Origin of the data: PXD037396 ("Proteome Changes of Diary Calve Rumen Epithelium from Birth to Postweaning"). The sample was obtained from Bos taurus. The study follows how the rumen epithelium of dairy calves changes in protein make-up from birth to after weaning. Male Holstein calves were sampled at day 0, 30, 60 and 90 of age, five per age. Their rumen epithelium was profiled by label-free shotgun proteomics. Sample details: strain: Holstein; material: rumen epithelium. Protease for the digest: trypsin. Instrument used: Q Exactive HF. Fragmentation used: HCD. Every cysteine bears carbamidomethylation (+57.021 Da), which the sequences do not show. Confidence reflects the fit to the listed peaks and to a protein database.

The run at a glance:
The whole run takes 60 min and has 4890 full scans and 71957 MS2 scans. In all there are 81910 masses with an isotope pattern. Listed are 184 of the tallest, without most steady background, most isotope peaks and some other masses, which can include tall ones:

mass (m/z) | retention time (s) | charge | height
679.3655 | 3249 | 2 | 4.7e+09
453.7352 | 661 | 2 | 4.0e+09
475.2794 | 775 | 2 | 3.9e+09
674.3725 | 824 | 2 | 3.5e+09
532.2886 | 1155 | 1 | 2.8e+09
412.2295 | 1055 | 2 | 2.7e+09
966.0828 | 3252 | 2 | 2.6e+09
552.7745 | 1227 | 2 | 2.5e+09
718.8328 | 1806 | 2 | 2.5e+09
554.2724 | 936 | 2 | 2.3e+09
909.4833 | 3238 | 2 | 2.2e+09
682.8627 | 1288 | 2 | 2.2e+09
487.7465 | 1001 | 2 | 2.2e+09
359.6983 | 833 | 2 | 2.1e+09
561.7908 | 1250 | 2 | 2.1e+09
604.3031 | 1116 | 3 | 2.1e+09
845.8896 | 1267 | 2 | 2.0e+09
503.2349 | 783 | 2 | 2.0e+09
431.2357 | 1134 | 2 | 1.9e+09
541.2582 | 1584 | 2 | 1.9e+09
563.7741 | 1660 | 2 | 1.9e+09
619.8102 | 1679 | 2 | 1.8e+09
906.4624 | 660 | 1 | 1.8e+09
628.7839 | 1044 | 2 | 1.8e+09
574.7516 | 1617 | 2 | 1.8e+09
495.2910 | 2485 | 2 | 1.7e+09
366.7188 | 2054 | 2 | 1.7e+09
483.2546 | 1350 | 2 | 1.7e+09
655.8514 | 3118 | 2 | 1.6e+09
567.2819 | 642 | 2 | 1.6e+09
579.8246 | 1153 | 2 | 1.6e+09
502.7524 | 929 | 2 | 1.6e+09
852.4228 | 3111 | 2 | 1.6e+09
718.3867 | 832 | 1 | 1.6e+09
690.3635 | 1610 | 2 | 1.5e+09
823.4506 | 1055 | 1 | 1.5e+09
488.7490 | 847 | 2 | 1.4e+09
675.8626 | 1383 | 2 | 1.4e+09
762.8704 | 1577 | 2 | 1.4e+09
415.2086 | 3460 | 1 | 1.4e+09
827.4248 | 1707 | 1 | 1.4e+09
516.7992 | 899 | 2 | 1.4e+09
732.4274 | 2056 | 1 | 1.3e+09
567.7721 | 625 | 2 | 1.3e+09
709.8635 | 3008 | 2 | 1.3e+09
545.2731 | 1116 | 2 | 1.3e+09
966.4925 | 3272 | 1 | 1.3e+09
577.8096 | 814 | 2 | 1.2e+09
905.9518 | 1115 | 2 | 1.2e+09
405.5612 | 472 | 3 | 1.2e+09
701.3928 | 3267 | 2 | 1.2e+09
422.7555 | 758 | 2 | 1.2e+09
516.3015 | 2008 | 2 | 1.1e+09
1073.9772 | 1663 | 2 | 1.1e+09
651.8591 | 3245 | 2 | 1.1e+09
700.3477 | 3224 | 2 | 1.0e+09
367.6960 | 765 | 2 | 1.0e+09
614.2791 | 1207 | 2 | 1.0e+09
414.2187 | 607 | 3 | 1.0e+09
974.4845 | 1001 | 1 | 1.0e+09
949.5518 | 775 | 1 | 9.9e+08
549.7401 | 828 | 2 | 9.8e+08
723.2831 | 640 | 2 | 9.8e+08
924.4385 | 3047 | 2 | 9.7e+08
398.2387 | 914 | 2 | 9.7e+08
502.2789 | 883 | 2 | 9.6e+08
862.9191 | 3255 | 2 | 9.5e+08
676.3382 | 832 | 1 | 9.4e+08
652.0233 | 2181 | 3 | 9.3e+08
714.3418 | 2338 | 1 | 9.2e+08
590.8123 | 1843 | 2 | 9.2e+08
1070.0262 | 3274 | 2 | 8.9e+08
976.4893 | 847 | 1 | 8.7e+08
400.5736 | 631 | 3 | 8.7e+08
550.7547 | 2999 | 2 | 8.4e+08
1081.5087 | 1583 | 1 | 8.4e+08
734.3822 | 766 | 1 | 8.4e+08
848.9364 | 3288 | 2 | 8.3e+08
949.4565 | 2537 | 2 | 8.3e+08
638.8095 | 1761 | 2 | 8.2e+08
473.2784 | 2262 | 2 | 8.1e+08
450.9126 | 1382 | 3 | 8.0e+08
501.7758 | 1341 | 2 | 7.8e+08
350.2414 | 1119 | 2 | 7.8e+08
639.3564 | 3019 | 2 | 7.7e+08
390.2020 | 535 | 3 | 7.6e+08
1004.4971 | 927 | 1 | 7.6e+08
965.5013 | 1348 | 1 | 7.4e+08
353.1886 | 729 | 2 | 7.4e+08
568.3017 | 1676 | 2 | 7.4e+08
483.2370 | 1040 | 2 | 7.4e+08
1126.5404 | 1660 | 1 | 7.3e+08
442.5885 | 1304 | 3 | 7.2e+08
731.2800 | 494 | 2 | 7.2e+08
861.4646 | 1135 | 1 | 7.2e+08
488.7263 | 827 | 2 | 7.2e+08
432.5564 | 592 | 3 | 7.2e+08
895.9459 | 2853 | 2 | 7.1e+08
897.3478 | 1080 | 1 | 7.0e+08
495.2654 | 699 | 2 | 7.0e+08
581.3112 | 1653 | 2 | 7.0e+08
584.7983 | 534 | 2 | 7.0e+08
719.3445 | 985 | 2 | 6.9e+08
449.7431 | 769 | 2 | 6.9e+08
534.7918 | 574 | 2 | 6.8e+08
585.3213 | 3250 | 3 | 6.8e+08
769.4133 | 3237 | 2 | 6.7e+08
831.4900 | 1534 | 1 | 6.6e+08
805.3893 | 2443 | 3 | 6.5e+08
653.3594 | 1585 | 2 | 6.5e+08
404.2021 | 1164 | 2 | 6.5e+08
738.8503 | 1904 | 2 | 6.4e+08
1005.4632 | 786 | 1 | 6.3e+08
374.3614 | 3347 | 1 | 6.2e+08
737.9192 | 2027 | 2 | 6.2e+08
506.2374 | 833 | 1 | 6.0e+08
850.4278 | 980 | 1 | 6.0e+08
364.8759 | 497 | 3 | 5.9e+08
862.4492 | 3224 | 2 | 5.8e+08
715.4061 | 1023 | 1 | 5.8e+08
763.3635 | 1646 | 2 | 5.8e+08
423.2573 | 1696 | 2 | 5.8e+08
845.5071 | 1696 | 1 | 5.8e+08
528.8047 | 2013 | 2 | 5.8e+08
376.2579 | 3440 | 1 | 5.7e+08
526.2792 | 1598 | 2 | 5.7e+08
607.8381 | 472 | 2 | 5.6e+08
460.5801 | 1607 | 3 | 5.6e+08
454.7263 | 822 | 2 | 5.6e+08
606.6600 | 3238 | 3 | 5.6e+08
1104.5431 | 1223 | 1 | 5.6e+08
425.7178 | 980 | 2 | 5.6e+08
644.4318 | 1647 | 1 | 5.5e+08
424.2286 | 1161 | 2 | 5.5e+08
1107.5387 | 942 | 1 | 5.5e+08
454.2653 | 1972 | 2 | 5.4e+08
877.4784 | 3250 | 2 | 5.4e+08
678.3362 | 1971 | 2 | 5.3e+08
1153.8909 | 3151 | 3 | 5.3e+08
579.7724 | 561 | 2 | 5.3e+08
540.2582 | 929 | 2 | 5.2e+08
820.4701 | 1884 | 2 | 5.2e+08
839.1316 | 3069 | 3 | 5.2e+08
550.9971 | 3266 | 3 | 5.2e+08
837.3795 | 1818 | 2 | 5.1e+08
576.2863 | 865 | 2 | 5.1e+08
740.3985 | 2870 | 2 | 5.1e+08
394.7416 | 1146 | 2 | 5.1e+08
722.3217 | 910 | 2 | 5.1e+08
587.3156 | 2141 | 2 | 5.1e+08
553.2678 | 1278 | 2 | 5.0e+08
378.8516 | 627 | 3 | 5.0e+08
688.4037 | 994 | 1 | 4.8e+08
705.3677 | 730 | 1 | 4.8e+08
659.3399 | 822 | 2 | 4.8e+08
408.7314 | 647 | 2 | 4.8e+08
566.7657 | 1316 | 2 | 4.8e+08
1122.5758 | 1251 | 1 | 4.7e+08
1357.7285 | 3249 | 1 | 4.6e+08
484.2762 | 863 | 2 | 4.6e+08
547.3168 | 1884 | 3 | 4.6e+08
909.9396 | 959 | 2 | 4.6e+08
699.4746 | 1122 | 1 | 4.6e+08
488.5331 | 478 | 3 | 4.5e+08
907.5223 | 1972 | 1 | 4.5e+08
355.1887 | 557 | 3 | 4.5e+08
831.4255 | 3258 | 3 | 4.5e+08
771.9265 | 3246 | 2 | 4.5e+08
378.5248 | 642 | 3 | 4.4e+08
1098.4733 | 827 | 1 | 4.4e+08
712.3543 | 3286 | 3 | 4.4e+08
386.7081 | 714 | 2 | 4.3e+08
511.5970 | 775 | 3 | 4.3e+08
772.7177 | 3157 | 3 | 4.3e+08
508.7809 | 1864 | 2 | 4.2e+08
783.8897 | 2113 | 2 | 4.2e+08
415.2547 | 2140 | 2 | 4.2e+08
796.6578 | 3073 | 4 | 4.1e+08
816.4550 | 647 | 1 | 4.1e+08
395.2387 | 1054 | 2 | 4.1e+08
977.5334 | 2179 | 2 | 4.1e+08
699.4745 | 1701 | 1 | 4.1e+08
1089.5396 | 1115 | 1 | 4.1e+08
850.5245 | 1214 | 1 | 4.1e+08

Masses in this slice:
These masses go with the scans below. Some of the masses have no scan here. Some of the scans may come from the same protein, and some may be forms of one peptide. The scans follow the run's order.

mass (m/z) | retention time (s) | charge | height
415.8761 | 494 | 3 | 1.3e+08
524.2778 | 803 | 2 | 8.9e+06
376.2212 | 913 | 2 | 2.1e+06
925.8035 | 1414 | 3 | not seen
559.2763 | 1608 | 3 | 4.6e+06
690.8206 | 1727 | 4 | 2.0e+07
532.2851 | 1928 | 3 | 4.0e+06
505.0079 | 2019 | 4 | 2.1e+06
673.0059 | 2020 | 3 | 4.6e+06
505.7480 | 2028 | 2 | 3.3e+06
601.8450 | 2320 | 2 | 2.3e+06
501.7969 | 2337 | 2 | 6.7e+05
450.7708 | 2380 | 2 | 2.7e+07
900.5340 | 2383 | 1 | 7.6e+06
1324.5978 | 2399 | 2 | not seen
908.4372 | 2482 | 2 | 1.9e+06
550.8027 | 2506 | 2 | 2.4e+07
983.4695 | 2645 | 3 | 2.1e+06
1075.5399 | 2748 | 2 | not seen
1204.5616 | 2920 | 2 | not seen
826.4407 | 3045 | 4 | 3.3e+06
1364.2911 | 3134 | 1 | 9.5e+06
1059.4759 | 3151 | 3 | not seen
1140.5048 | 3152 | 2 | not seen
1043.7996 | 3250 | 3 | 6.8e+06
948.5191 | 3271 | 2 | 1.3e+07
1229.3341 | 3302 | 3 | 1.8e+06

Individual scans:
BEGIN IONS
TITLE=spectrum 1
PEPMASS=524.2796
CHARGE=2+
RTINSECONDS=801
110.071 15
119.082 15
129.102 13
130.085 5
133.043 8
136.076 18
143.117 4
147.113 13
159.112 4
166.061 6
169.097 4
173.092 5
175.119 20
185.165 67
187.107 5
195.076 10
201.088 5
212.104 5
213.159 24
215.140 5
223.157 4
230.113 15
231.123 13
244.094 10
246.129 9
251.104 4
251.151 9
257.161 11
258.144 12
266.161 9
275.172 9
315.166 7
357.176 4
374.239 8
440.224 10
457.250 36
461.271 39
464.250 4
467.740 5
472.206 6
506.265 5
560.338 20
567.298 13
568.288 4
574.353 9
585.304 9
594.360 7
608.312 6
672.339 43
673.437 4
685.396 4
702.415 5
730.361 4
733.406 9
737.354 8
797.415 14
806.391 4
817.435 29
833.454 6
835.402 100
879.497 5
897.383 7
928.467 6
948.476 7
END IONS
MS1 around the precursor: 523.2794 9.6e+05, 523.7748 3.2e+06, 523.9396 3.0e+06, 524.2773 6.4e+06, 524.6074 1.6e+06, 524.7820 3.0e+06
Peptide: VIYSQPNAR
Match probability: 0.99
From: Junctional adhesion molecule A (F11R, Q9XT56)
Peaks accounted for: y1 = 175.119 | y4 = 457.250 | y5 = 585.304 | y6 = 672.339 | y7 = 835.402 | y8 = 948.476 | b2 = 213.159 | y4-NH3 = 440.224 | y5-NH3 = 568.288 | a2 = 185.165 | internal-YS = 251.104 | imm. Y = 136.076
Likely co-fragmented peptide: TQDQISNIK (2+), giving y1 = 147.113 | b2 = 230.113 | y3 = 374.239 | y4 = 461.271 | y5 = 574.353 | y6 = 702.415 | y7 = 817.435

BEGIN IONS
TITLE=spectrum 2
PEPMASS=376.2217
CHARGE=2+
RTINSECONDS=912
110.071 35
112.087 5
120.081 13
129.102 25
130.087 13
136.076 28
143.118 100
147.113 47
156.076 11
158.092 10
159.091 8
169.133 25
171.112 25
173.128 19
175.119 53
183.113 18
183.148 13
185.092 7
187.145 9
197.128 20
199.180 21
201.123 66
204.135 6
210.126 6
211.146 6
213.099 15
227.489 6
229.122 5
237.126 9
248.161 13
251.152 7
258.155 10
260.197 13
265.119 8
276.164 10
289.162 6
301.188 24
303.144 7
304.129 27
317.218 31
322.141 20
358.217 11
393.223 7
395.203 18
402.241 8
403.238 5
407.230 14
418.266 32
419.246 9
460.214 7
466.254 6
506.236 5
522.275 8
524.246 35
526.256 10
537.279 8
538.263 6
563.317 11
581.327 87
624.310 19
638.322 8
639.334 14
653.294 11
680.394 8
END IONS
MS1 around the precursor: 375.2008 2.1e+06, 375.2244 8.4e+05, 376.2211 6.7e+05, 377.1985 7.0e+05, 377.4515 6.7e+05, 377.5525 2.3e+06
Peptide: AVYTGIK
Match probability: 0.99
From: Polysaccharide biosynthesis domain containing 1 (PBDC1, F1MV85)
Peaks accounted for: y1 = 147.113 | y2 = 260.197 | y3 = 317.218 | y4 = 418.266 | y5 = 581.327 | y6 = 680.394 | b2 = 171.112 | y1-H2O = 129.102 | y1-NH3 = 130.087 | y4-NH3++ = 201.123 | y5-H2O = 563.317 | a2 = 143.118 | internal-YT-CO = 237.126 | internal-YT = 265.119 | internal-YTG-H2O = 304.129 | internal-YTG = 322.141 | imm. Y = 136.076

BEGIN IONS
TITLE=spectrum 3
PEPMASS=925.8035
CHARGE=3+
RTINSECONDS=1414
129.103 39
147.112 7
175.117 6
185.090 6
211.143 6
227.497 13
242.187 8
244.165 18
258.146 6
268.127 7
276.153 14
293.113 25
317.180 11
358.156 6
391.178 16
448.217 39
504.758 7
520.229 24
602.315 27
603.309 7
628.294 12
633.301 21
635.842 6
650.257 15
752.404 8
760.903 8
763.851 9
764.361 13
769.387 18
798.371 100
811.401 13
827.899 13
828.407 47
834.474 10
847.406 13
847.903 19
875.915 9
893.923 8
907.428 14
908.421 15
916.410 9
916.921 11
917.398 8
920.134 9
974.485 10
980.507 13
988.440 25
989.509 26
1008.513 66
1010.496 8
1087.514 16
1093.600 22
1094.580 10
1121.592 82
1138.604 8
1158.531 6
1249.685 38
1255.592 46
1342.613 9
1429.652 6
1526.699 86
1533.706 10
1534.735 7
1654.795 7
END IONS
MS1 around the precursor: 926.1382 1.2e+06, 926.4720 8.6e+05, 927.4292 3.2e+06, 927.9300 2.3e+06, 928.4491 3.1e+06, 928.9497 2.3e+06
Peptide: RPTPGSSDPLIKPSSPAVCPEPSSSPK
Match probability: 0.99
From: Isoform Tau-G of Microtubule-associated protein tau (MAPT, P29172-7) (or a close relative)
Peaks accounted for: y1 = 147.112 | y2 = 244.165 | y6 = 602.315 | y8 = 828.407 | y9 = 988.440 | y10 = 1087.514 | y11 = 1158.531 | y12 = 1255.592 | y12++ = 628.294 | y13 = 1342.613 | y14 = 1429.652 | y15 = 1526.699 | y15++ = 763.851 | y16 = 1654.795 | y16++ = 827.899 | y19++ = 989.509 | b8 = 798.371 | b9++ = 448.217 | b10 = 1008.513 | b10++ = 504.758 | b11 = 1121.592 | b12 = 1249.685 | b15++ = 760.903 | b19++ = 974.485 | y1-H2O = 129.103 | y19-H2O++ = 980.507 | b8-NH3++ = 391.178 | b15-NH3++ = 752.404 | a11 = 1093.600 | precursor-NH3+++ = 920.134 | internal-PS = 185.090 | internal-PL = 211.143 | internal-IK = 242.187

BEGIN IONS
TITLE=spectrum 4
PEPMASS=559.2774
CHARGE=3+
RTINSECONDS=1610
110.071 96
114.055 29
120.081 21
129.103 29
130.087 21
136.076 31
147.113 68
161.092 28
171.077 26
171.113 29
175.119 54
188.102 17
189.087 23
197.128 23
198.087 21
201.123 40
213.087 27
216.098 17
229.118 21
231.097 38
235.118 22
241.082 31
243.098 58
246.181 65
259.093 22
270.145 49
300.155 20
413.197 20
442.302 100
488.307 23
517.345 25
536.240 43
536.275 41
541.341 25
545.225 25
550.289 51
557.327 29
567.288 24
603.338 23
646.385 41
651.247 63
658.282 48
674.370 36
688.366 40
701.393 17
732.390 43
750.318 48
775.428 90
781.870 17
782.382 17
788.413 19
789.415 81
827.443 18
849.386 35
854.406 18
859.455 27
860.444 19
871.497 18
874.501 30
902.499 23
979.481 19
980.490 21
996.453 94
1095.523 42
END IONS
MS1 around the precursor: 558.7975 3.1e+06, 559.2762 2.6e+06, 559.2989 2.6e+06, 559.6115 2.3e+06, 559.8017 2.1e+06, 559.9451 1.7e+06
Peptide: LGATTHVFVVDCSNR
Match probability: 0.99
From: 17beta-estradiol 17-dehydrogenase (HSD17B13, Q29RS1)
Peaks accounted for: y1 = 175.119 | y5 = 651.247 | y6 = 750.318 | y7 = 849.386 | y8 = 996.453 | y9 = 1095.523 | y14++ = 781.870 | b2 = 171.113 | b8 = 827.443 | imm. H = 110.071 | imm. F = 120.081
Likely co-fragmented peptide: QSLTMDPVVK (2+), giving y1 = 147.113 | b2 = 216.098 | y2 = 246.181 | y4 = 442.302 | y5 = 557.327 | y6 = 688.366 | y7 = 789.415 | y8 = 902.499

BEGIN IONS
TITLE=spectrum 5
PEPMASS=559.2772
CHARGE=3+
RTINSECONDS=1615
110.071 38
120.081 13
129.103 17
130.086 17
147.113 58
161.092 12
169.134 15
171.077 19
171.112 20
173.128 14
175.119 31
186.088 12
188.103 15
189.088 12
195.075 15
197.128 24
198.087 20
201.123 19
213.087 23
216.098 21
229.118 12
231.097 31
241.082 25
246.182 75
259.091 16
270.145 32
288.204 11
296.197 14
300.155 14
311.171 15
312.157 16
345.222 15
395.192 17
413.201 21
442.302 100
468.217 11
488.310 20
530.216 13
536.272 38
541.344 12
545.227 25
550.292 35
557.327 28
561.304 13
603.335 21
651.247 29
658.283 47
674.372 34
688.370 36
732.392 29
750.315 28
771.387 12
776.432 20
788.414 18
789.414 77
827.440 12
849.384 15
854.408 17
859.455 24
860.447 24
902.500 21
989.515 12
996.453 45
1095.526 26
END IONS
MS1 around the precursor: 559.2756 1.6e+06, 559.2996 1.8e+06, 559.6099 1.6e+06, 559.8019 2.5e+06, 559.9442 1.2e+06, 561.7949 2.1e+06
The same precursor as scan 4 and at about the same time. Recurring here: that scan's b2, b8, y1, y5, y6, y7, y8 and y9.
Peptide: LGATTHVFVVDCSNR
Match probability: 0.99
From: 17beta-estradiol 17-dehydrogenase (HSD17B13, Q29RS1)
Peaks accounted for: y1 = 175.119 | y5 = 651.247 | y6 = 750.315 | y7 = 849.384 | y8 = 996.453 | y9 = 1095.526 | b2 = 171.112 | b8 = 827.440 | imm. H = 110.071 | imm. F = 120.081
Likely co-fragmented peptide: QSLTMDPVVK (2+), giving y1 = 147.113 | b2 = 216.098 | y2 = 246.182 | y4 = 442.302 | y5 = 557.327 | y6 = 688.370 | y7 = 789.414 | y8 = 902.500

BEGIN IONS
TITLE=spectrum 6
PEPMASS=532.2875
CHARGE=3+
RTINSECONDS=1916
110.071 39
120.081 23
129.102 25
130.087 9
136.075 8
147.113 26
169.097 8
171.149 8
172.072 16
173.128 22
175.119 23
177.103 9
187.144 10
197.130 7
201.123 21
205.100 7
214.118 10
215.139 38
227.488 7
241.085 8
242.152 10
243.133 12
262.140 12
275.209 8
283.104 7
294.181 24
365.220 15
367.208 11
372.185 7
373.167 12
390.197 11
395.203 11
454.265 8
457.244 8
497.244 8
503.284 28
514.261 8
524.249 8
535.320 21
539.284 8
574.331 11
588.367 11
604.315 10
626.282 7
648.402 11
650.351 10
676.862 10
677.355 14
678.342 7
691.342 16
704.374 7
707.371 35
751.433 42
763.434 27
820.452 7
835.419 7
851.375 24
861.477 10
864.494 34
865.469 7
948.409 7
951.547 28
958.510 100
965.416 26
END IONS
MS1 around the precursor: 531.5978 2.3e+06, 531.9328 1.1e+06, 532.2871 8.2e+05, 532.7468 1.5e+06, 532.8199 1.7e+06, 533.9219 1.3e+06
Peptide: LEGSIHPGMVAGLASR
Match probability: 0.80
From: BH3-interacting domain death agonist (BID, F6QP63), if the peptide is right
Peaks accounted for: y1 = 175.119 | y6 = 574.331 | y10 = 958.510 | y14++ = 676.862 | b2 = 243.133 | y11-H2O++ = 539.284 | a2 = 215.139 | internal-AGL = 242.152 | internal-GSIH = 395.203 | imm. H = 110.071
Likely co-fragmented peptide: VNCSFYFK (2+), giving y1 = 147.113 | b2 = 214.118 | y2 = 294.181 | y3 = 457.244 | y4 = 604.315 | y5 = 691.342 | y6 = 851.375 | y7 = 965.416

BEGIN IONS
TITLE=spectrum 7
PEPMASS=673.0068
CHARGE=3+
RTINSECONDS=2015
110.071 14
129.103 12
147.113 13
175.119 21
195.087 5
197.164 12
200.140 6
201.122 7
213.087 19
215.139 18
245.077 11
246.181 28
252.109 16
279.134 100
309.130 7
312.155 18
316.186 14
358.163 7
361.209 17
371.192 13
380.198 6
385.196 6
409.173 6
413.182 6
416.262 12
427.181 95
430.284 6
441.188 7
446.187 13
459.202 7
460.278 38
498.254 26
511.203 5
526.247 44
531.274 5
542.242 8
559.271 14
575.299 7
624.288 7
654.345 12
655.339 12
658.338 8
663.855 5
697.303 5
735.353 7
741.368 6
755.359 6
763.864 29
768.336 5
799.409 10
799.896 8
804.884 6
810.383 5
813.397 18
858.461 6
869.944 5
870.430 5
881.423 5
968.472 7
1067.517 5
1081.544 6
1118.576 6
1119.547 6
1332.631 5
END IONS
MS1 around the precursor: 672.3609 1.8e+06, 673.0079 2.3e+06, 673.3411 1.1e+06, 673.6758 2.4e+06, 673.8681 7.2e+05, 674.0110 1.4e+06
Peptide: NHGHIVTVASVCGHGVIPY
Match probability: 0.99
From: 17beta-estradiol 17-dehydrogenase (HSD17B13, Q29RS1)
Peaks accounted for: y2 = 279.134 | b2 = 252.109 | b3 = 309.130 | b4 = 446.187 | b5 = 559.271 | b6 = 658.338 | b7++ = 380.198 | b8 = 858.461 | b13 = 1332.631 | b14++ = 735.353 | b15++ = 763.864 | b16++ = 813.397 | b17++ = 869.944 | b5-NH3 = 542.242 | b7-H2O = 741.368 | b7-H2O++ = 371.192 | b15-NH3++ = 755.359 | b16-NH3++ = 804.884 | a5 = 531.274 | imm. H = 110.071

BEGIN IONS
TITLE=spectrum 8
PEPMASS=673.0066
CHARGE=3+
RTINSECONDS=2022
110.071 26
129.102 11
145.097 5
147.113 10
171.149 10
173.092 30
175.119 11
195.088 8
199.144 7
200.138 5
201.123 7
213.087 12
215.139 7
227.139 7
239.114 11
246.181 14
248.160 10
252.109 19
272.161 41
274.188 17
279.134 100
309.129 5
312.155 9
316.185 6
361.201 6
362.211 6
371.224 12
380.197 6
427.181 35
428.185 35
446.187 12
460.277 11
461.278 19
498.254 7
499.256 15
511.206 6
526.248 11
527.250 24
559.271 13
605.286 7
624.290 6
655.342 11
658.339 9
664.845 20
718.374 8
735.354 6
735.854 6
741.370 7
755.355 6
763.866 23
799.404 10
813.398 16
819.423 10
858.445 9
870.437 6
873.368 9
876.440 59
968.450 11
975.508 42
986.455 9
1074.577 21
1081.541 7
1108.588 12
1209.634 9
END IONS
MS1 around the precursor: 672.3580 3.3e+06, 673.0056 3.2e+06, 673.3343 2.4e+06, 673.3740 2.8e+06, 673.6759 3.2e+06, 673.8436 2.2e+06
Same precursor as scan 7 and at about the same time. Shared peaks include scan 7's b4, b5, b6, b7++, b14++, b15++, b16++ and y2.
Peptide: NHGHIVTVASVCGHGVIPY
Match probability: 0.99
From: 17beta-estradiol 17-dehydrogenase (HSD17B13, Q29RS1)
Peaks accounted for: y2 = 279.134 | b2 = 252.109 | b3 = 309.129 | b4 = 446.187 | b5 = 559.271 | b6 = 658.339 | b7++ = 380.197 | b14++ = 735.354 | b15++ = 763.866 | b16++ = 813.398 | b7-H2O = 741.370 | b15-NH3++ = 755.355 | internal-TVA = 272.161 | internal-VTVA = 371.224 | imm. H = 110.071 | b14++ iso1 = 735.854

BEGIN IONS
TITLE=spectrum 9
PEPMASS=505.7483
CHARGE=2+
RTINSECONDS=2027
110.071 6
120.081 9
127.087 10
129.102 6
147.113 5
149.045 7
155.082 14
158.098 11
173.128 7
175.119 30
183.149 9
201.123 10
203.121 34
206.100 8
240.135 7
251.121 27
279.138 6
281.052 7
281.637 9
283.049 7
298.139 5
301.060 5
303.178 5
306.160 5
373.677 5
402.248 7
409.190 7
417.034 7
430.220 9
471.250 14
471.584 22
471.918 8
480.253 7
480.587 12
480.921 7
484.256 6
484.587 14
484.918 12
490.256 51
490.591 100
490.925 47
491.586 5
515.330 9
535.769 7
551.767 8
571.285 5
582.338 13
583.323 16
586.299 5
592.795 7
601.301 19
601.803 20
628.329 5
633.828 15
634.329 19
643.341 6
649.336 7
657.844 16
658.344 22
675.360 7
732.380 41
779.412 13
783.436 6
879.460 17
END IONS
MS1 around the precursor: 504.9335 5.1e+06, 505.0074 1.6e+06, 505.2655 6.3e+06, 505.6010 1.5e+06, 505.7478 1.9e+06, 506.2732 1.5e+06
Peptide: MFGCLVAGR
Match probability: 0.99
From: Protein Hikeshi (HIKESHI, Q56JY0)
Peaks accounted for: y1 = 175.119 | y3 = 303.178 | y4 = 402.248 | y5 = 515.330 | y6 = 675.360 | y7 = 732.380 | a2 = 251.121 | imm. F = 120.081

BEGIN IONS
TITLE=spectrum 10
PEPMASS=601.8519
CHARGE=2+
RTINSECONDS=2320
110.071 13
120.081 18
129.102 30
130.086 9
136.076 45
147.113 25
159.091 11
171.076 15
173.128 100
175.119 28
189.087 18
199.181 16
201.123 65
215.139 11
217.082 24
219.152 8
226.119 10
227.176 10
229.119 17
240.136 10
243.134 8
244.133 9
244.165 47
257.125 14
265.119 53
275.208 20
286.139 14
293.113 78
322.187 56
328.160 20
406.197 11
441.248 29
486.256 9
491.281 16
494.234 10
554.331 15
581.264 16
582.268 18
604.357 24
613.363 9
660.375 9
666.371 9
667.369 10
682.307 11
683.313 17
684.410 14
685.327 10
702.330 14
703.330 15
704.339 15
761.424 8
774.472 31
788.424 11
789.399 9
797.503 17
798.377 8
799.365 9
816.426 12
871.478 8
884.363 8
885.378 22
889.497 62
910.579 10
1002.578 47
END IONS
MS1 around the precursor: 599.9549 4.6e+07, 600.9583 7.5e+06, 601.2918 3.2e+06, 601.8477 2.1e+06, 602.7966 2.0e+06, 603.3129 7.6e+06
Peptide: SLIDGILTDKK
Match probability: 0.99
From: 17beta-estradiol 17-dehydrogenase (HSD17B13, Q29RS1)
Peaks accounted for: y1 = 147.113 | y2 = 275.208 | y4 = 491.281 | y7 = 774.472 | y8 = 889.497 | y9 = 1002.578 | b2 = 201.123 | b5 = 486.256 | y1-H2O = 129.102 | y1-NH3 = 130.086 | y8-H2O = 871.478 | a2 = 173.128 | internal-IDG = 286.139

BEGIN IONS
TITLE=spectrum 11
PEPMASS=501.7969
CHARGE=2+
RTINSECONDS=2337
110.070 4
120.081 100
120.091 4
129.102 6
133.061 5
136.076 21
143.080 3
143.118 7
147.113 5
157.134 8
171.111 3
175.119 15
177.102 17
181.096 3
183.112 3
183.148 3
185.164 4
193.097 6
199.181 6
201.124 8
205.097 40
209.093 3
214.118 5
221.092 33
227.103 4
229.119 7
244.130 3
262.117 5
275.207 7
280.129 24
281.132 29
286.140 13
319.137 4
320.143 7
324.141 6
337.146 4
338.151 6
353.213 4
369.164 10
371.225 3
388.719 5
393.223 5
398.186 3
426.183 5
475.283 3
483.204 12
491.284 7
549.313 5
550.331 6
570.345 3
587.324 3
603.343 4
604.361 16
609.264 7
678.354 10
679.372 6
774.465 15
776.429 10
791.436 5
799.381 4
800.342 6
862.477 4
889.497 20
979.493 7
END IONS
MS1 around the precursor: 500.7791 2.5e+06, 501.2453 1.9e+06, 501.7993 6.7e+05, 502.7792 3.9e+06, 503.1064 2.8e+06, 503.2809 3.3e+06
Relative to scan 10, the neutral mass is about 200.11 Da lighter. Shared peaks include that scan's y1, y2, y4, y7 and y8. Shifted by that mass: scan 10's b5 to 286.140 (b3 here).
Peptide: IDGILTDKK
Match probability: 0.99
From: 17beta-estradiol 17-dehydrogenase (HSD17B13, Q29RS1)
Peaks accounted for: y1 = 147.113 | y2 = 275.207 | y4 = 491.284 | y5 = 604.361 | y7 = 774.465 | y8 = 889.497 | b2 = 229.119 | b3 = 286.140 | y1-H2O = 129.102 | a2 = 201.124

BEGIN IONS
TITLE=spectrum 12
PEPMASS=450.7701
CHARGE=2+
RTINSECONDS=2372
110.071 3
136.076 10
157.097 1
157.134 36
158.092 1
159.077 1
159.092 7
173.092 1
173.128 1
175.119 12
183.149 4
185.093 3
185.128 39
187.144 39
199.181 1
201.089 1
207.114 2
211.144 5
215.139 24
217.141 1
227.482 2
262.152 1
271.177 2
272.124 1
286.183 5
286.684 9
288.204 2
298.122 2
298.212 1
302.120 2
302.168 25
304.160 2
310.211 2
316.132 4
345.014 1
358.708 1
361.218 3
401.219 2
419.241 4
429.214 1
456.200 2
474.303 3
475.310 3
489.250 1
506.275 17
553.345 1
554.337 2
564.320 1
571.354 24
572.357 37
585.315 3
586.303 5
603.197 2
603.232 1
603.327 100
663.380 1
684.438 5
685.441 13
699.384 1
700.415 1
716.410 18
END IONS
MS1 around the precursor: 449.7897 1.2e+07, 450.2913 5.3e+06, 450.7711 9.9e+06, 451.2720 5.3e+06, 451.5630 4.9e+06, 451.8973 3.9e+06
Peptide: ALLPSMIR
Match probability: 0.90
From: 17beta-estradiol 17-dehydrogenase (HSD17B13, Q29RS1)
Peaks accounted for: y1 = 175.119 | y2 = 288.204 | y3 = 419.241 | y4 = 506.275 | y5 = 603.327 | y5++ = 302.168 | y6 = 716.410 | y6++ = 358.708 | b2 = 185.128 | b3 = 298.212 | y1-NH3 = 158.092 | y2-NH3 = 271.177 | y4-NH3 = 489.250 | y5-H2O = 585.315 | y5-NH3 = 586.303 | y6-NH3 = 699.384 | a2 = 157.134 | internal-PS-CO = 157.097 | internal-LP-CO = 183.149 | internal-PS = 185.093 | internal-LP = 211.144 | internal-PSM-H2O = 298.122 | internal-PSM = 316.132 | internal-LPSM = 429.214

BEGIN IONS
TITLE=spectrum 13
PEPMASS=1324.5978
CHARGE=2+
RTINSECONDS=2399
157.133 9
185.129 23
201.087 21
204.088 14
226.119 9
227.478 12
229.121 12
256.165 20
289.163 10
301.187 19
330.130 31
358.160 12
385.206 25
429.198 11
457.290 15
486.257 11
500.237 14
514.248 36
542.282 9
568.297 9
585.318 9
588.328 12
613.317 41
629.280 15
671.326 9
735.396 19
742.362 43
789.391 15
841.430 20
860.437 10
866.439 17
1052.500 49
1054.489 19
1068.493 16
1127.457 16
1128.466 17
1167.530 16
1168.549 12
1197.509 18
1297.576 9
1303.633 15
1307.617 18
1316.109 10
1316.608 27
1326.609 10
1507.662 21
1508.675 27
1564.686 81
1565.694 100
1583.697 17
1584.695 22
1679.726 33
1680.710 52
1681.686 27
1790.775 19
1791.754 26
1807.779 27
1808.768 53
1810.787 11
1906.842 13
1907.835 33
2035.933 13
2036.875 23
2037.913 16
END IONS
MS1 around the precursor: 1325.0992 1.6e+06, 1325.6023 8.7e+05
Peptide: ALAEEVEVQDGPNEDGEMFMRPGK
Match probability: 0.99
From: Cytochrome c1, heme protein, mitochondrial (CYC1, P00125)
Peaks accounted for: y3 = 301.187 | y4 = 457.290 | y5 = 588.328 | y6 = 735.396 | y7 = 866.439 | y9 = 1052.500 | y10 = 1167.530 | y13 = 1507.662 | y14 = 1564.686 | y15 = 1679.726 | y16 = 1807.779 | y17 = 1906.842 | b2 = 185.129 | b3 = 256.165 | b4 = 385.206 | b5 = 514.248 | b6 = 613.317 | b7 = 742.362 | b8 = 841.430 | a2 = 157.133 | a5 = 486.257 | internal-AE = 201.087 | internal-AEE = 330.130 | internal-EEV = 358.160 | internal-AEEV = 429.198 | y13 iso1 = 1508.675 | y14 iso1 = 1565.694 | y16 iso1 = 1808.768

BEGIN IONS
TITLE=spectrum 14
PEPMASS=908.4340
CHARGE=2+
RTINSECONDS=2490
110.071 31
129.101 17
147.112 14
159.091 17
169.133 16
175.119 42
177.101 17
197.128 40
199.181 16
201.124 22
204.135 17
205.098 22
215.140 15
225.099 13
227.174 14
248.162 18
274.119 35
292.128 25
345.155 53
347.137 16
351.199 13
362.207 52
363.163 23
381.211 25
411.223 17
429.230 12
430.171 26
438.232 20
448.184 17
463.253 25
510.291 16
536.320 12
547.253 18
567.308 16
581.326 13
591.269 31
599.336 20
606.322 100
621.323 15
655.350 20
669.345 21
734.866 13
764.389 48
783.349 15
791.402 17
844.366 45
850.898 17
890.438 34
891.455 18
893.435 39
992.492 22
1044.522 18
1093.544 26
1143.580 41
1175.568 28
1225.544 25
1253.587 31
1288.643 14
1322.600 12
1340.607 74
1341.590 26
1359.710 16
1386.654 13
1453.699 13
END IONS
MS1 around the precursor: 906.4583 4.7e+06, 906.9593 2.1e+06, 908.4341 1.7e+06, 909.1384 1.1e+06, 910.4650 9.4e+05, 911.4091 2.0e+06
Peptide: GFSAISCTVEGTPASFGK
Match probability: 0.99
From: Multivesicular body subunit 12A (MVB12A, Q3T0N1)
Peaks accounted for: y1 = 147.112 | y2 = 204.135 | y3 = 351.199 | y4 = 438.232 | y6 = 606.322 | y8 = 764.389 | y9 = 893.435 | y10 = 992.492 | y11 = 1093.544 | y12 = 1253.587 | y13 = 1340.607 | y14 = 1453.699 | b2 = 205.098 | b3 = 292.128 | b4 = 363.163 | y1-H2O = 129.101 | y13-H2O = 1322.600 | b3-H2O = 274.119 | b4-H2O = 345.155 | a2 = 177.101 | internal-SCTV = 448.184

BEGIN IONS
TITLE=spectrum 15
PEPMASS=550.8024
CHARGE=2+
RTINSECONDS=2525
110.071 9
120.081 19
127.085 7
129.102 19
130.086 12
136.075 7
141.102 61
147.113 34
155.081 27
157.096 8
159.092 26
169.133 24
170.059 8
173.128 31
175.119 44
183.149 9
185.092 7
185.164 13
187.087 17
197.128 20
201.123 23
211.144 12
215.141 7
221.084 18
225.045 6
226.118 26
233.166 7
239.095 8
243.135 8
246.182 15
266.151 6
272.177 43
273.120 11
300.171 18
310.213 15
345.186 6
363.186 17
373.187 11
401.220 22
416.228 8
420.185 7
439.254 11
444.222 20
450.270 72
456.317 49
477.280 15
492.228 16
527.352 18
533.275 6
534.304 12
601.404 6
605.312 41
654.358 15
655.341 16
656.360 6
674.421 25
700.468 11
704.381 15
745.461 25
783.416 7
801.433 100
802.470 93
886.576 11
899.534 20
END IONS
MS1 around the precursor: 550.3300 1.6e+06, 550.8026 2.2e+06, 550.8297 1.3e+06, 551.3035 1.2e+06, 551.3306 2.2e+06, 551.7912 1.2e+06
Peptide: IWPVLETDK
Match probability: 0.99
From: 17beta-estradiol 17-dehydrogenase (HSD17B13, Q29RS1)
Peaks accounted for: y1 = 147.113 | y3 = 363.186 | y4 = 492.228 | y5 = 605.312 | y6 = 704.381 | y7 = 801.433 | y7++ = 401.220 | b2 = 300.171 | y1-H2O = 129.102 | y1-NH3 = 130.086 | y7-H2O = 783.416 | a2 = 272.177 | internal-PVL = 310.213 | internal-PVLE = 439.254 | imm. W = 159.092
Likely co-fragmented peptide: ISPGAFAPLVK (2+), giving b2 = 201.123 | y2 = 246.182 | y4 = 456.317 | y5 = 527.352 | y6 = 674.421 | y7 = 745.461 | y9 = 899.534

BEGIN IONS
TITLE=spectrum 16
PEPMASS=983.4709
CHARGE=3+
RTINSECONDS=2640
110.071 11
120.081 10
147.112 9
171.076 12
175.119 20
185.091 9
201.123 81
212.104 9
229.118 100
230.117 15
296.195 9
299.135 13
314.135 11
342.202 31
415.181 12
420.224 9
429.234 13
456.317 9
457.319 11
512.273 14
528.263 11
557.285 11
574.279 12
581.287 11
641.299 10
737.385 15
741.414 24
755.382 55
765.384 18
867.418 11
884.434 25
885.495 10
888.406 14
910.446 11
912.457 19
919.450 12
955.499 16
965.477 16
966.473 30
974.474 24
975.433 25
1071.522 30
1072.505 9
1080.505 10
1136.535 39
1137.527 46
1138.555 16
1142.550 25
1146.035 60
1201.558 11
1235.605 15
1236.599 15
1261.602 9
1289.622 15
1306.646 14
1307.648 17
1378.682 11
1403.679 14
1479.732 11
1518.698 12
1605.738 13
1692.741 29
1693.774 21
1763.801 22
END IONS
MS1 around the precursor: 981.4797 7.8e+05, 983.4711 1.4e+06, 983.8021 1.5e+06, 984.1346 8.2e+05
Peptide: DLLSTQPSETLASSDNFASTQPTHSWK
Match probability: 0.99
From: Survival of motor neuron-related-splicing factor 30 (SMNDC1, Q3T045)
Peaks accounted for: y1 = 147.112 | y3 = 420.224 | y4 = 557.285 | y9 = 1071.522 | y10 = 1142.550 | y11 = 1289.622 | y12 = 1403.679 | y13 = 1518.698 | y14 = 1605.738 | y15 = 1692.741 | y16 = 1763.801 | y21++ = 1146.035 | b2 = 229.118 | b3 = 342.202 | b4 = 429.234 | b7 = 755.382 | b10 = 1072.505 | y5-NH3 = 641.299 | y8-H2O = 966.473 | y21-NH3++ = 1137.527 | y22-NH3++ = 1201.558 | b5-H2O = 512.273 | b7-H2O = 737.385 | a2 = 201.123 | internal-PS = 185.091 | internal-PSE = 314.135 | internal-PSET = 415.181 | internal-PSETL = 528.263 | imm. H = 110.071 | imm. F = 120.081

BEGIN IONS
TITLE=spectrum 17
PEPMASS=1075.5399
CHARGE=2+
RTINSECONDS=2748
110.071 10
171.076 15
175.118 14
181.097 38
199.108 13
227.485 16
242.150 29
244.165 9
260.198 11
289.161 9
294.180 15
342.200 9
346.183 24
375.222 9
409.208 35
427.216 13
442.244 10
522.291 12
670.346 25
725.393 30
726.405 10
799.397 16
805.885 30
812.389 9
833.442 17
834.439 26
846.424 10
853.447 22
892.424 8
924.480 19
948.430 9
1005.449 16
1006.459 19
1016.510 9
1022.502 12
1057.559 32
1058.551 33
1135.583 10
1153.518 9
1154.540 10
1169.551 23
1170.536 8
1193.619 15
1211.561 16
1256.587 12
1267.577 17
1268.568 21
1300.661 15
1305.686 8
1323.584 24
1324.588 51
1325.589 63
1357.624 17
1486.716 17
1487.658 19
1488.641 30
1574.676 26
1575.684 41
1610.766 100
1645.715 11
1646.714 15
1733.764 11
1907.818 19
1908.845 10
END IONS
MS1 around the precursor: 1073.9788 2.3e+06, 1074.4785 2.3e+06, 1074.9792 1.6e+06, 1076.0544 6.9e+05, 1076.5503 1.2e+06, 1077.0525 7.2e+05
Peptide: DLPTIPGVTSPTGDEPPTEAR
Match probability: 0.90
From: Eukaryotic translation initiation factor 4E-binding protein 1 (EIF4EBP1, Q0P5A7)
Peaks accounted for: y1 = 175.118 | y6 = 670.346 | y7 = 799.397 | y11 = 1169.551 | y12 = 1256.587 | y13 = 1357.624 | y16 = 1610.766 | y16++ = 805.885 | b4 = 427.216 | b4-H2O = 409.208 | b5-H2O = 522.291
Likely co-fragmented peptide: LQSSSASYGGGFGGGSCQLGGGR (2+), giving b2 = 242.150 | y3 = 289.161 | y4 = 346.183 | y10 = 948.430 | y11 = 1005.449 | y15 = 1323.584

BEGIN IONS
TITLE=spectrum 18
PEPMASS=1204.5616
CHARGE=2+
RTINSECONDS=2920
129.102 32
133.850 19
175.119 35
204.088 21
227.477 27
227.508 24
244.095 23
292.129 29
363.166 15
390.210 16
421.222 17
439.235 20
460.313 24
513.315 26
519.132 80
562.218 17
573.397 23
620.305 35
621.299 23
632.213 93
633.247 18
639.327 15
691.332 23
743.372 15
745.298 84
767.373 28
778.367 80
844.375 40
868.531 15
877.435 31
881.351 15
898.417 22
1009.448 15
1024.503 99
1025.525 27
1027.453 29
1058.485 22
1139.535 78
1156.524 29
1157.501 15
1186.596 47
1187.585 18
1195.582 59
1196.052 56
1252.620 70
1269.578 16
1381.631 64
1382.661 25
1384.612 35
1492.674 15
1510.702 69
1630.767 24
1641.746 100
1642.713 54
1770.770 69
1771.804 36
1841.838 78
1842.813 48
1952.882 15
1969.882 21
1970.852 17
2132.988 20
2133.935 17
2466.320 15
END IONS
Peptide: KFYQAEMEELDFVSATEQSR
Match probability: 0.99
From: Serpin B6 (SERPINB6, O02739)
Peaks accounted for: y1 = 175.119 | y3 = 390.210 | y5 = 620.305 | y6 = 691.332 | y7 = 778.367 | y8 = 877.435 | y9 = 1024.503 | y10 = 1139.535 | y11 = 1252.620 | y13 = 1510.702 | y14 = 1641.746 | y15 = 1770.770 | y16 = 1841.838 | y17 = 1969.882 | b3 = 439.235 | b6 = 767.373 | b7 = 898.417 | b8 = 1027.453 | b10 = 1269.578 | b11 = 1384.612 | b13 = 1630.767 | y13-H2O = 1492.674 | y17-NH3 = 1952.882 | b3-H2O = 421.222 | b5-NH3 = 621.299 | b8-H2O = 1009.448 | b15-NH3 = 1771.804 | precursor-NH3++ = 1196.052 | internal-YQ = 292.129 | internal-YQA = 363.166

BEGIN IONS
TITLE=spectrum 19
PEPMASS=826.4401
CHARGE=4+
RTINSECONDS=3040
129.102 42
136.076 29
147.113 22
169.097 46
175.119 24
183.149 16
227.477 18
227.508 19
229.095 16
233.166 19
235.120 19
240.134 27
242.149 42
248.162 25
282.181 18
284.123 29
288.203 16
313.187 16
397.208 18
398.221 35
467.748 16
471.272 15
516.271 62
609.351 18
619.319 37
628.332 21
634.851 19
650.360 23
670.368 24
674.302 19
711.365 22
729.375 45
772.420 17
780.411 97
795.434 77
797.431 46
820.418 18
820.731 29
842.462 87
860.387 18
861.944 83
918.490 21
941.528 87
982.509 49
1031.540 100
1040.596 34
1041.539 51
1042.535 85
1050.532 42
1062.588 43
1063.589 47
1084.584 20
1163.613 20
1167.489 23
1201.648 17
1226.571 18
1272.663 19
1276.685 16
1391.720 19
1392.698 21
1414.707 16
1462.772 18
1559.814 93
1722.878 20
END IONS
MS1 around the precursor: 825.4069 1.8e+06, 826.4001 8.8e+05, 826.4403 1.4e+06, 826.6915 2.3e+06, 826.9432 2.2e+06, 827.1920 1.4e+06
Peptide: KEVGDVTIVVNNAGAIYPADLLSTKDEEITK
Match probability: 0.99
From: 17beta-estradiol 17-dehydrogenase (HSD17B13, Q29RS1)
Peaks accounted for: y1 = 147.113 | y2 = 248.162 | y5 = 619.319 | y9 = 1050.532 | y10 = 1163.613 | y11 = 1276.685 | y12 = 1391.720 | y13 = 1462.772 | y14 = 1559.814 | y14++ = 780.411 | y15 = 1722.878 | y15++ = 861.944 | y16++ = 918.490 | y18++ = 982.509 | b6 = 628.332 | b7 = 729.375 | b8 = 842.462 | b9 = 941.528 | b9++ = 471.272 | b10 = 1040.596 | b12++ = 634.851 | b13++ = 670.368 | y1-H2O = 129.102 | b2-H2O = 240.134 | b4-NH3 = 397.208 | b7-H2O = 711.365 | internal-PA = 169.097 | internal-NN = 229.095 | internal-GAI = 242.149 | internal-PAD = 284.123 | internal-VVN = 313.187 | imm. Y = 136.076
Likely co-fragmented peptide: EKEQCCVSLAAGLPHFSAGIFR (3+), giving y1 = 175.119 | y6 = 650.360 | y7 = 797.431 | y9 = 1031.540 | y11 = 1201.648

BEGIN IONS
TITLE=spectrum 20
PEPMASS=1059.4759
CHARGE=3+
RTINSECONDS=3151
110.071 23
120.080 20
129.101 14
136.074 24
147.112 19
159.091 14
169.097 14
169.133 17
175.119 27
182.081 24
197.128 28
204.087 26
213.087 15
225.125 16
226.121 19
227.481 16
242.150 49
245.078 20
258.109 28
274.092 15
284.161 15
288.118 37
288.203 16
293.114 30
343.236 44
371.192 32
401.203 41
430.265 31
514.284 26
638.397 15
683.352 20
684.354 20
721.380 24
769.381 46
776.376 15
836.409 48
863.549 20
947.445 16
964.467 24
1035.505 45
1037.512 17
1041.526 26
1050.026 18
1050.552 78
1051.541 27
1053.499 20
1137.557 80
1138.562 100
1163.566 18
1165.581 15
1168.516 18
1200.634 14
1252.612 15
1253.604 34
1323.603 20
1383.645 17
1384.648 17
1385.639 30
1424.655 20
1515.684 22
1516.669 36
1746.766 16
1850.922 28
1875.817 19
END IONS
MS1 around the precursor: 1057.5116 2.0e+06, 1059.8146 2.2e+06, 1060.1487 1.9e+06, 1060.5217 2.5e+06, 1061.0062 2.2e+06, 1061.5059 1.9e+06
Peptide: TGELIFDPVSASDTGDFTCQAQN(deam)GYASPVK
Match probability: 0.90
From: Junctional adhesion molecule A (F11R, Q9XT56)
Peaks accounted for: y1 = 147.112 | y3 = 343.236 | y4 = 430.265 | y7 = 721.380 | y8 = 836.409 | y9 = 964.467 | y10 = 1035.505 | y11 = 1163.566 | y12 = 1323.603 | y13 = 1424.655 | b3 = 288.118 | b4 = 401.203 | b5 = 514.284 | b7 = 776.376 | y1-H2O = 129.101 | y5-H2O++ = 242.150 | y9-NH3 = 947.445 | b10-H2O = 1041.526 | internal-PVS = 284.161 | imm. F = 120.080 | imm. Y = 136.074

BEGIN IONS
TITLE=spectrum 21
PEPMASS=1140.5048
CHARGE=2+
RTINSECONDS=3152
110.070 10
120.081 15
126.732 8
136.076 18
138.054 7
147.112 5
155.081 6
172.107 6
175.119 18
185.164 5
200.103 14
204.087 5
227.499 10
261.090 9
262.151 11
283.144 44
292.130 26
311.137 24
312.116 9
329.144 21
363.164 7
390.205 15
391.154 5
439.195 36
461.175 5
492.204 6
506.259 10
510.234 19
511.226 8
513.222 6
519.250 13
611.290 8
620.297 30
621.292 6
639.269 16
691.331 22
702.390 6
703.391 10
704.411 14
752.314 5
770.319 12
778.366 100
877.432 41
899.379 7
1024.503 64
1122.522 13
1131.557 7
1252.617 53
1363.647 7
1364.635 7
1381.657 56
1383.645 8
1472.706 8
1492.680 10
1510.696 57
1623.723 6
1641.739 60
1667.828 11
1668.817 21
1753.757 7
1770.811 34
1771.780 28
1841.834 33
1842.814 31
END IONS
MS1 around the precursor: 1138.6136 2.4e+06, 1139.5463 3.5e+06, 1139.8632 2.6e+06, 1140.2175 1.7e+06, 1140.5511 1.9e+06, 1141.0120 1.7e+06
Relative to scan 18, this peptide measures about 128.11 Da lighter. Recurring here: that scan's y6, y7, y8, y9, y11, y13, y14 and y16. Shifted by that mass: that scan's b6 to 639.269 (b5 here), b7 to 770.319 (b6 here).
Peptide: FYQAEMEELDFVSATEQSR
Match probability: 0.99
From: Serpin B6 (SERPINB6, O02739)
Peaks accounted for: y1 = 175.119 | y2 = 262.151 | y3 = 390.205 | y4 = 519.250 | y5 = 620.297 | y6 = 691.331 | y7 = 778.366 | y8 = 877.432 | y9 = 1024.503 | y11 = 1252.617 | y12 = 1381.657 | y13 = 1510.696 | y14 = 1641.739 | y16 = 1841.834 | b2 = 311.137 | b3 = 439.195 | b4 = 510.234 | b5 = 639.269 | b6 = 770.319 | y12-H2O = 1363.647 | y12-NH3 = 1364.635 | y13-H2O = 1492.680 | y14-H2O = 1623.723 | y15-NH3 = 1753.757 | b6-H2O = 752.314 | a2 = 283.144 | internal-QA-CO = 172.107 | internal-QA = 200.103 | internal-EM = 261.090 | internal-YQ = 292.130 | internal-QAE = 329.144 | internal-YQA = 363.164 | internal-YQAE = 492.204 | imm. F = 120.081 | imm. Y = 136.076

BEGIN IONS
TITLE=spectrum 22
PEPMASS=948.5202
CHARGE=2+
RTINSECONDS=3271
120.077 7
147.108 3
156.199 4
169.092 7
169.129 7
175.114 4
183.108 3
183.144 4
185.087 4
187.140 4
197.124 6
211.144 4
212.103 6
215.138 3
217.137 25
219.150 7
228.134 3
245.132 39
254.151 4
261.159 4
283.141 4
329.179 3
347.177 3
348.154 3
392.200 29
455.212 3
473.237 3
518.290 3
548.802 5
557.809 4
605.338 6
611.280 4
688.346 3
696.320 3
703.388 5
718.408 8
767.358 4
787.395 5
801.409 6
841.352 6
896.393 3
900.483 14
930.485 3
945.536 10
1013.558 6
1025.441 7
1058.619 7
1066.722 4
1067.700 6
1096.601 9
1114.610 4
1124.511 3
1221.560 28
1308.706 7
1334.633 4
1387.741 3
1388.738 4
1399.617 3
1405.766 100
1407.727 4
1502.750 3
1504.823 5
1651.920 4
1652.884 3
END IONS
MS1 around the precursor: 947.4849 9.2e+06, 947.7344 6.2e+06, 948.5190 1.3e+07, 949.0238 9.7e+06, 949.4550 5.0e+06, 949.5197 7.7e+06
Peptide: MIFVPSYINISLTIER
Match probability: 0.99
From: 17beta-estradiol 17-dehydrogenase (HSD17B13, Q29RS1)
Peaks accounted for: y4 = 518.290 | y6 = 718.408 | y8 = 945.536 | y9 = 1058.619 | y11 = 1308.706 | y12 = 1405.766 | y12++ = 703.388 | y13 = 1504.823 | b2 = 245.132 | b3 = 392.200 | y12-NH3 = 1388.738 | a2 = 217.137 | internal-LT = 215.138 | internal-IN = 228.134 | internal-IF = 261.159 | internal-PSY = 348.154
Likely co-fragmented peptide: LPIFDSQVITINPALPVEEAAEDYAK (3+), giving b2 = 211.144 | y6 = 696.320 | y7 = 767.358 | b7 = 801.409 | y8 = 896.393 | b8 = 900.483 | b9 = 1013.558 | y9 = 1025.441 | b10 = 1114.610 | y10 = 1124.511 | y11 = 1221.560

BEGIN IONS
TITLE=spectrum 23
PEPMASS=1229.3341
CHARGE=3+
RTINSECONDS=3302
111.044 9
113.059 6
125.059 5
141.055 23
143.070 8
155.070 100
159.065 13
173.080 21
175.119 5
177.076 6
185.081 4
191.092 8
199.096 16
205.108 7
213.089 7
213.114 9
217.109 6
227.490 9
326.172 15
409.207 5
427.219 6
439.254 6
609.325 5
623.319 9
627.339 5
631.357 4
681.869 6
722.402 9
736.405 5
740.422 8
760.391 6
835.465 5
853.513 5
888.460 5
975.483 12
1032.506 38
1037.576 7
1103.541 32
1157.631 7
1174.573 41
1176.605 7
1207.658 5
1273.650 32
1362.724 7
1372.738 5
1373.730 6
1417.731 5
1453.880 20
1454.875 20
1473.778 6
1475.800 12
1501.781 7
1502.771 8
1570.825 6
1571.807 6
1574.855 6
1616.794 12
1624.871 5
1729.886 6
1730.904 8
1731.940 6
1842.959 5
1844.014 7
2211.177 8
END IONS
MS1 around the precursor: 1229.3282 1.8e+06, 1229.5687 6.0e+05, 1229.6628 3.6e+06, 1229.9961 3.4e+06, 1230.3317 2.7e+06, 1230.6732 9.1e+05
Peptide: LPDLTTVISVDAHLPGTLLLDEVVAAGSQEQNLTR
Match probability: 0.99
From: Medium-chain acyl-CoA ligase ACSF2, mitochondrial (ACSF2, Q17QJ1)
Peaks accounted for: y1 = 175.119 | y5 = 631.357 | y6 = 760.391 | y7 = 888.460 | y8 = 975.483 | y9 = 1032.506 | y10 = 1103.541 | y11 = 1174.573 | y12 = 1273.650 | y13 = 1372.738 | y14 = 1501.781 | y15 = 1616.794 | y16 = 1729.886 | y17 = 1842.959 | y21 = 2211.177 | y26++ = 1373.730 | y28++ = 1473.778 | b3 = 326.172 | b4 = 439.254 | b7 = 740.422 | b8 = 853.513 | b13 = 1362.724 | b13++ = 681.869 | b14 = 1475.800 | b17 = 1730.904 | b18 = 1844.014 | b22++ = 1157.631 | b7-H2O = 722.402 | b12-H2O = 1207.658 | internal-PD = 213.089 | internal-PDLT = 427.219 | internal-PDLTTV = 627.339

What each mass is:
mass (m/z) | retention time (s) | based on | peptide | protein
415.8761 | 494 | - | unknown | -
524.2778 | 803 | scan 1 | VIYSQPNAR | F11R
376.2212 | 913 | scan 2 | AVYTGIK | PBDC1
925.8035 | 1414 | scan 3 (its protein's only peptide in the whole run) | RPTPGSSDPLIKPSSPAVCPEPSSSPK | MAPT (or a close relative) (rests on one peptide)
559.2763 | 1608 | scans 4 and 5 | LGATTHVFVVDCSNR | HSD17B13
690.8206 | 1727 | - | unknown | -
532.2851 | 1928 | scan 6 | LEGSIHPGMVAGLASR (uncertain) | BID, if the peptide is right
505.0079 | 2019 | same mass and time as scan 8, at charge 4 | NHGHIVTVASVCGHGVIPY | HSD17B13
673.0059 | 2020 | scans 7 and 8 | NHGHIVTVASVCGHGVIPY | HSD17B13
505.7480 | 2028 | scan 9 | MFGCLVAGR | HIKESHI
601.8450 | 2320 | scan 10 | SLIDGILTDKK | HSD17B13
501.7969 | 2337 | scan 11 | IDGILTDKK | HSD17B13
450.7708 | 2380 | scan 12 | ALLPSMIR | HSD17B13
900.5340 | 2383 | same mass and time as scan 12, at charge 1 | ALLPSMIR | HSD17B13
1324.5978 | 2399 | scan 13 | ALAEEVEVQDGPNEDGEMFMRPGK | CYC1
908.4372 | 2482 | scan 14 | GFSAISCTVEGTPASFGK | MVB12A
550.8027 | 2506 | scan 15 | IWPVLETDK | HSD17B13
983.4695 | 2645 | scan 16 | DLLSTQPSETLASSDNFASTQPTHSWK | SMNDC1
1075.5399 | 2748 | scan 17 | DLPTIPGVTSPTGDEPPTEAR | EIF4EBP1
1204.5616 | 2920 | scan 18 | KFYQAEMEELDFVSATEQSR | SERPINB6
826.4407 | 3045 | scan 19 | KEVGDVTIVVNNAGAIYPADLLSTKDEEITK | HSD17B13
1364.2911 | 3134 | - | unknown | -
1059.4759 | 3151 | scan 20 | TGELIFDPVSASDTGDFTCQAQN(deam)GYASPVK | F11R
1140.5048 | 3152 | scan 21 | FYQAEMEELDFVSATEQSR | SERPINB6
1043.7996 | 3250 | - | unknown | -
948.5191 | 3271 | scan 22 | MIFVPSYINISLTIER | HSD17B13
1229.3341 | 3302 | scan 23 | LPDLTTVISVDAHLPGTLLLDEVVAAGSQEQNLTR | ACSF2

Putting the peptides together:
- Scans 1 and 20: 2 peptides of Junctional adhesion molecule A (F11R, Q9XT56). These scans cover residues 193-222 and 277-285 of its 298 residues.
- Scans 4, 5, 7, 8, 10, 11, 12, 15, 19 and 22: 8 peptides of 17beta-estradiol 17-dehydrogenase (HSD17B13, Q29RS1). These scans cover residues 83-97, 109-139, 154-161, 163-181, 233-241 and 245-271 of its 300 residues.
- Scans 18 and 21: 2 peptides of Serpin B6 (SERPINB6, O02739). These scans cover residues 113-132 of its 378 residues.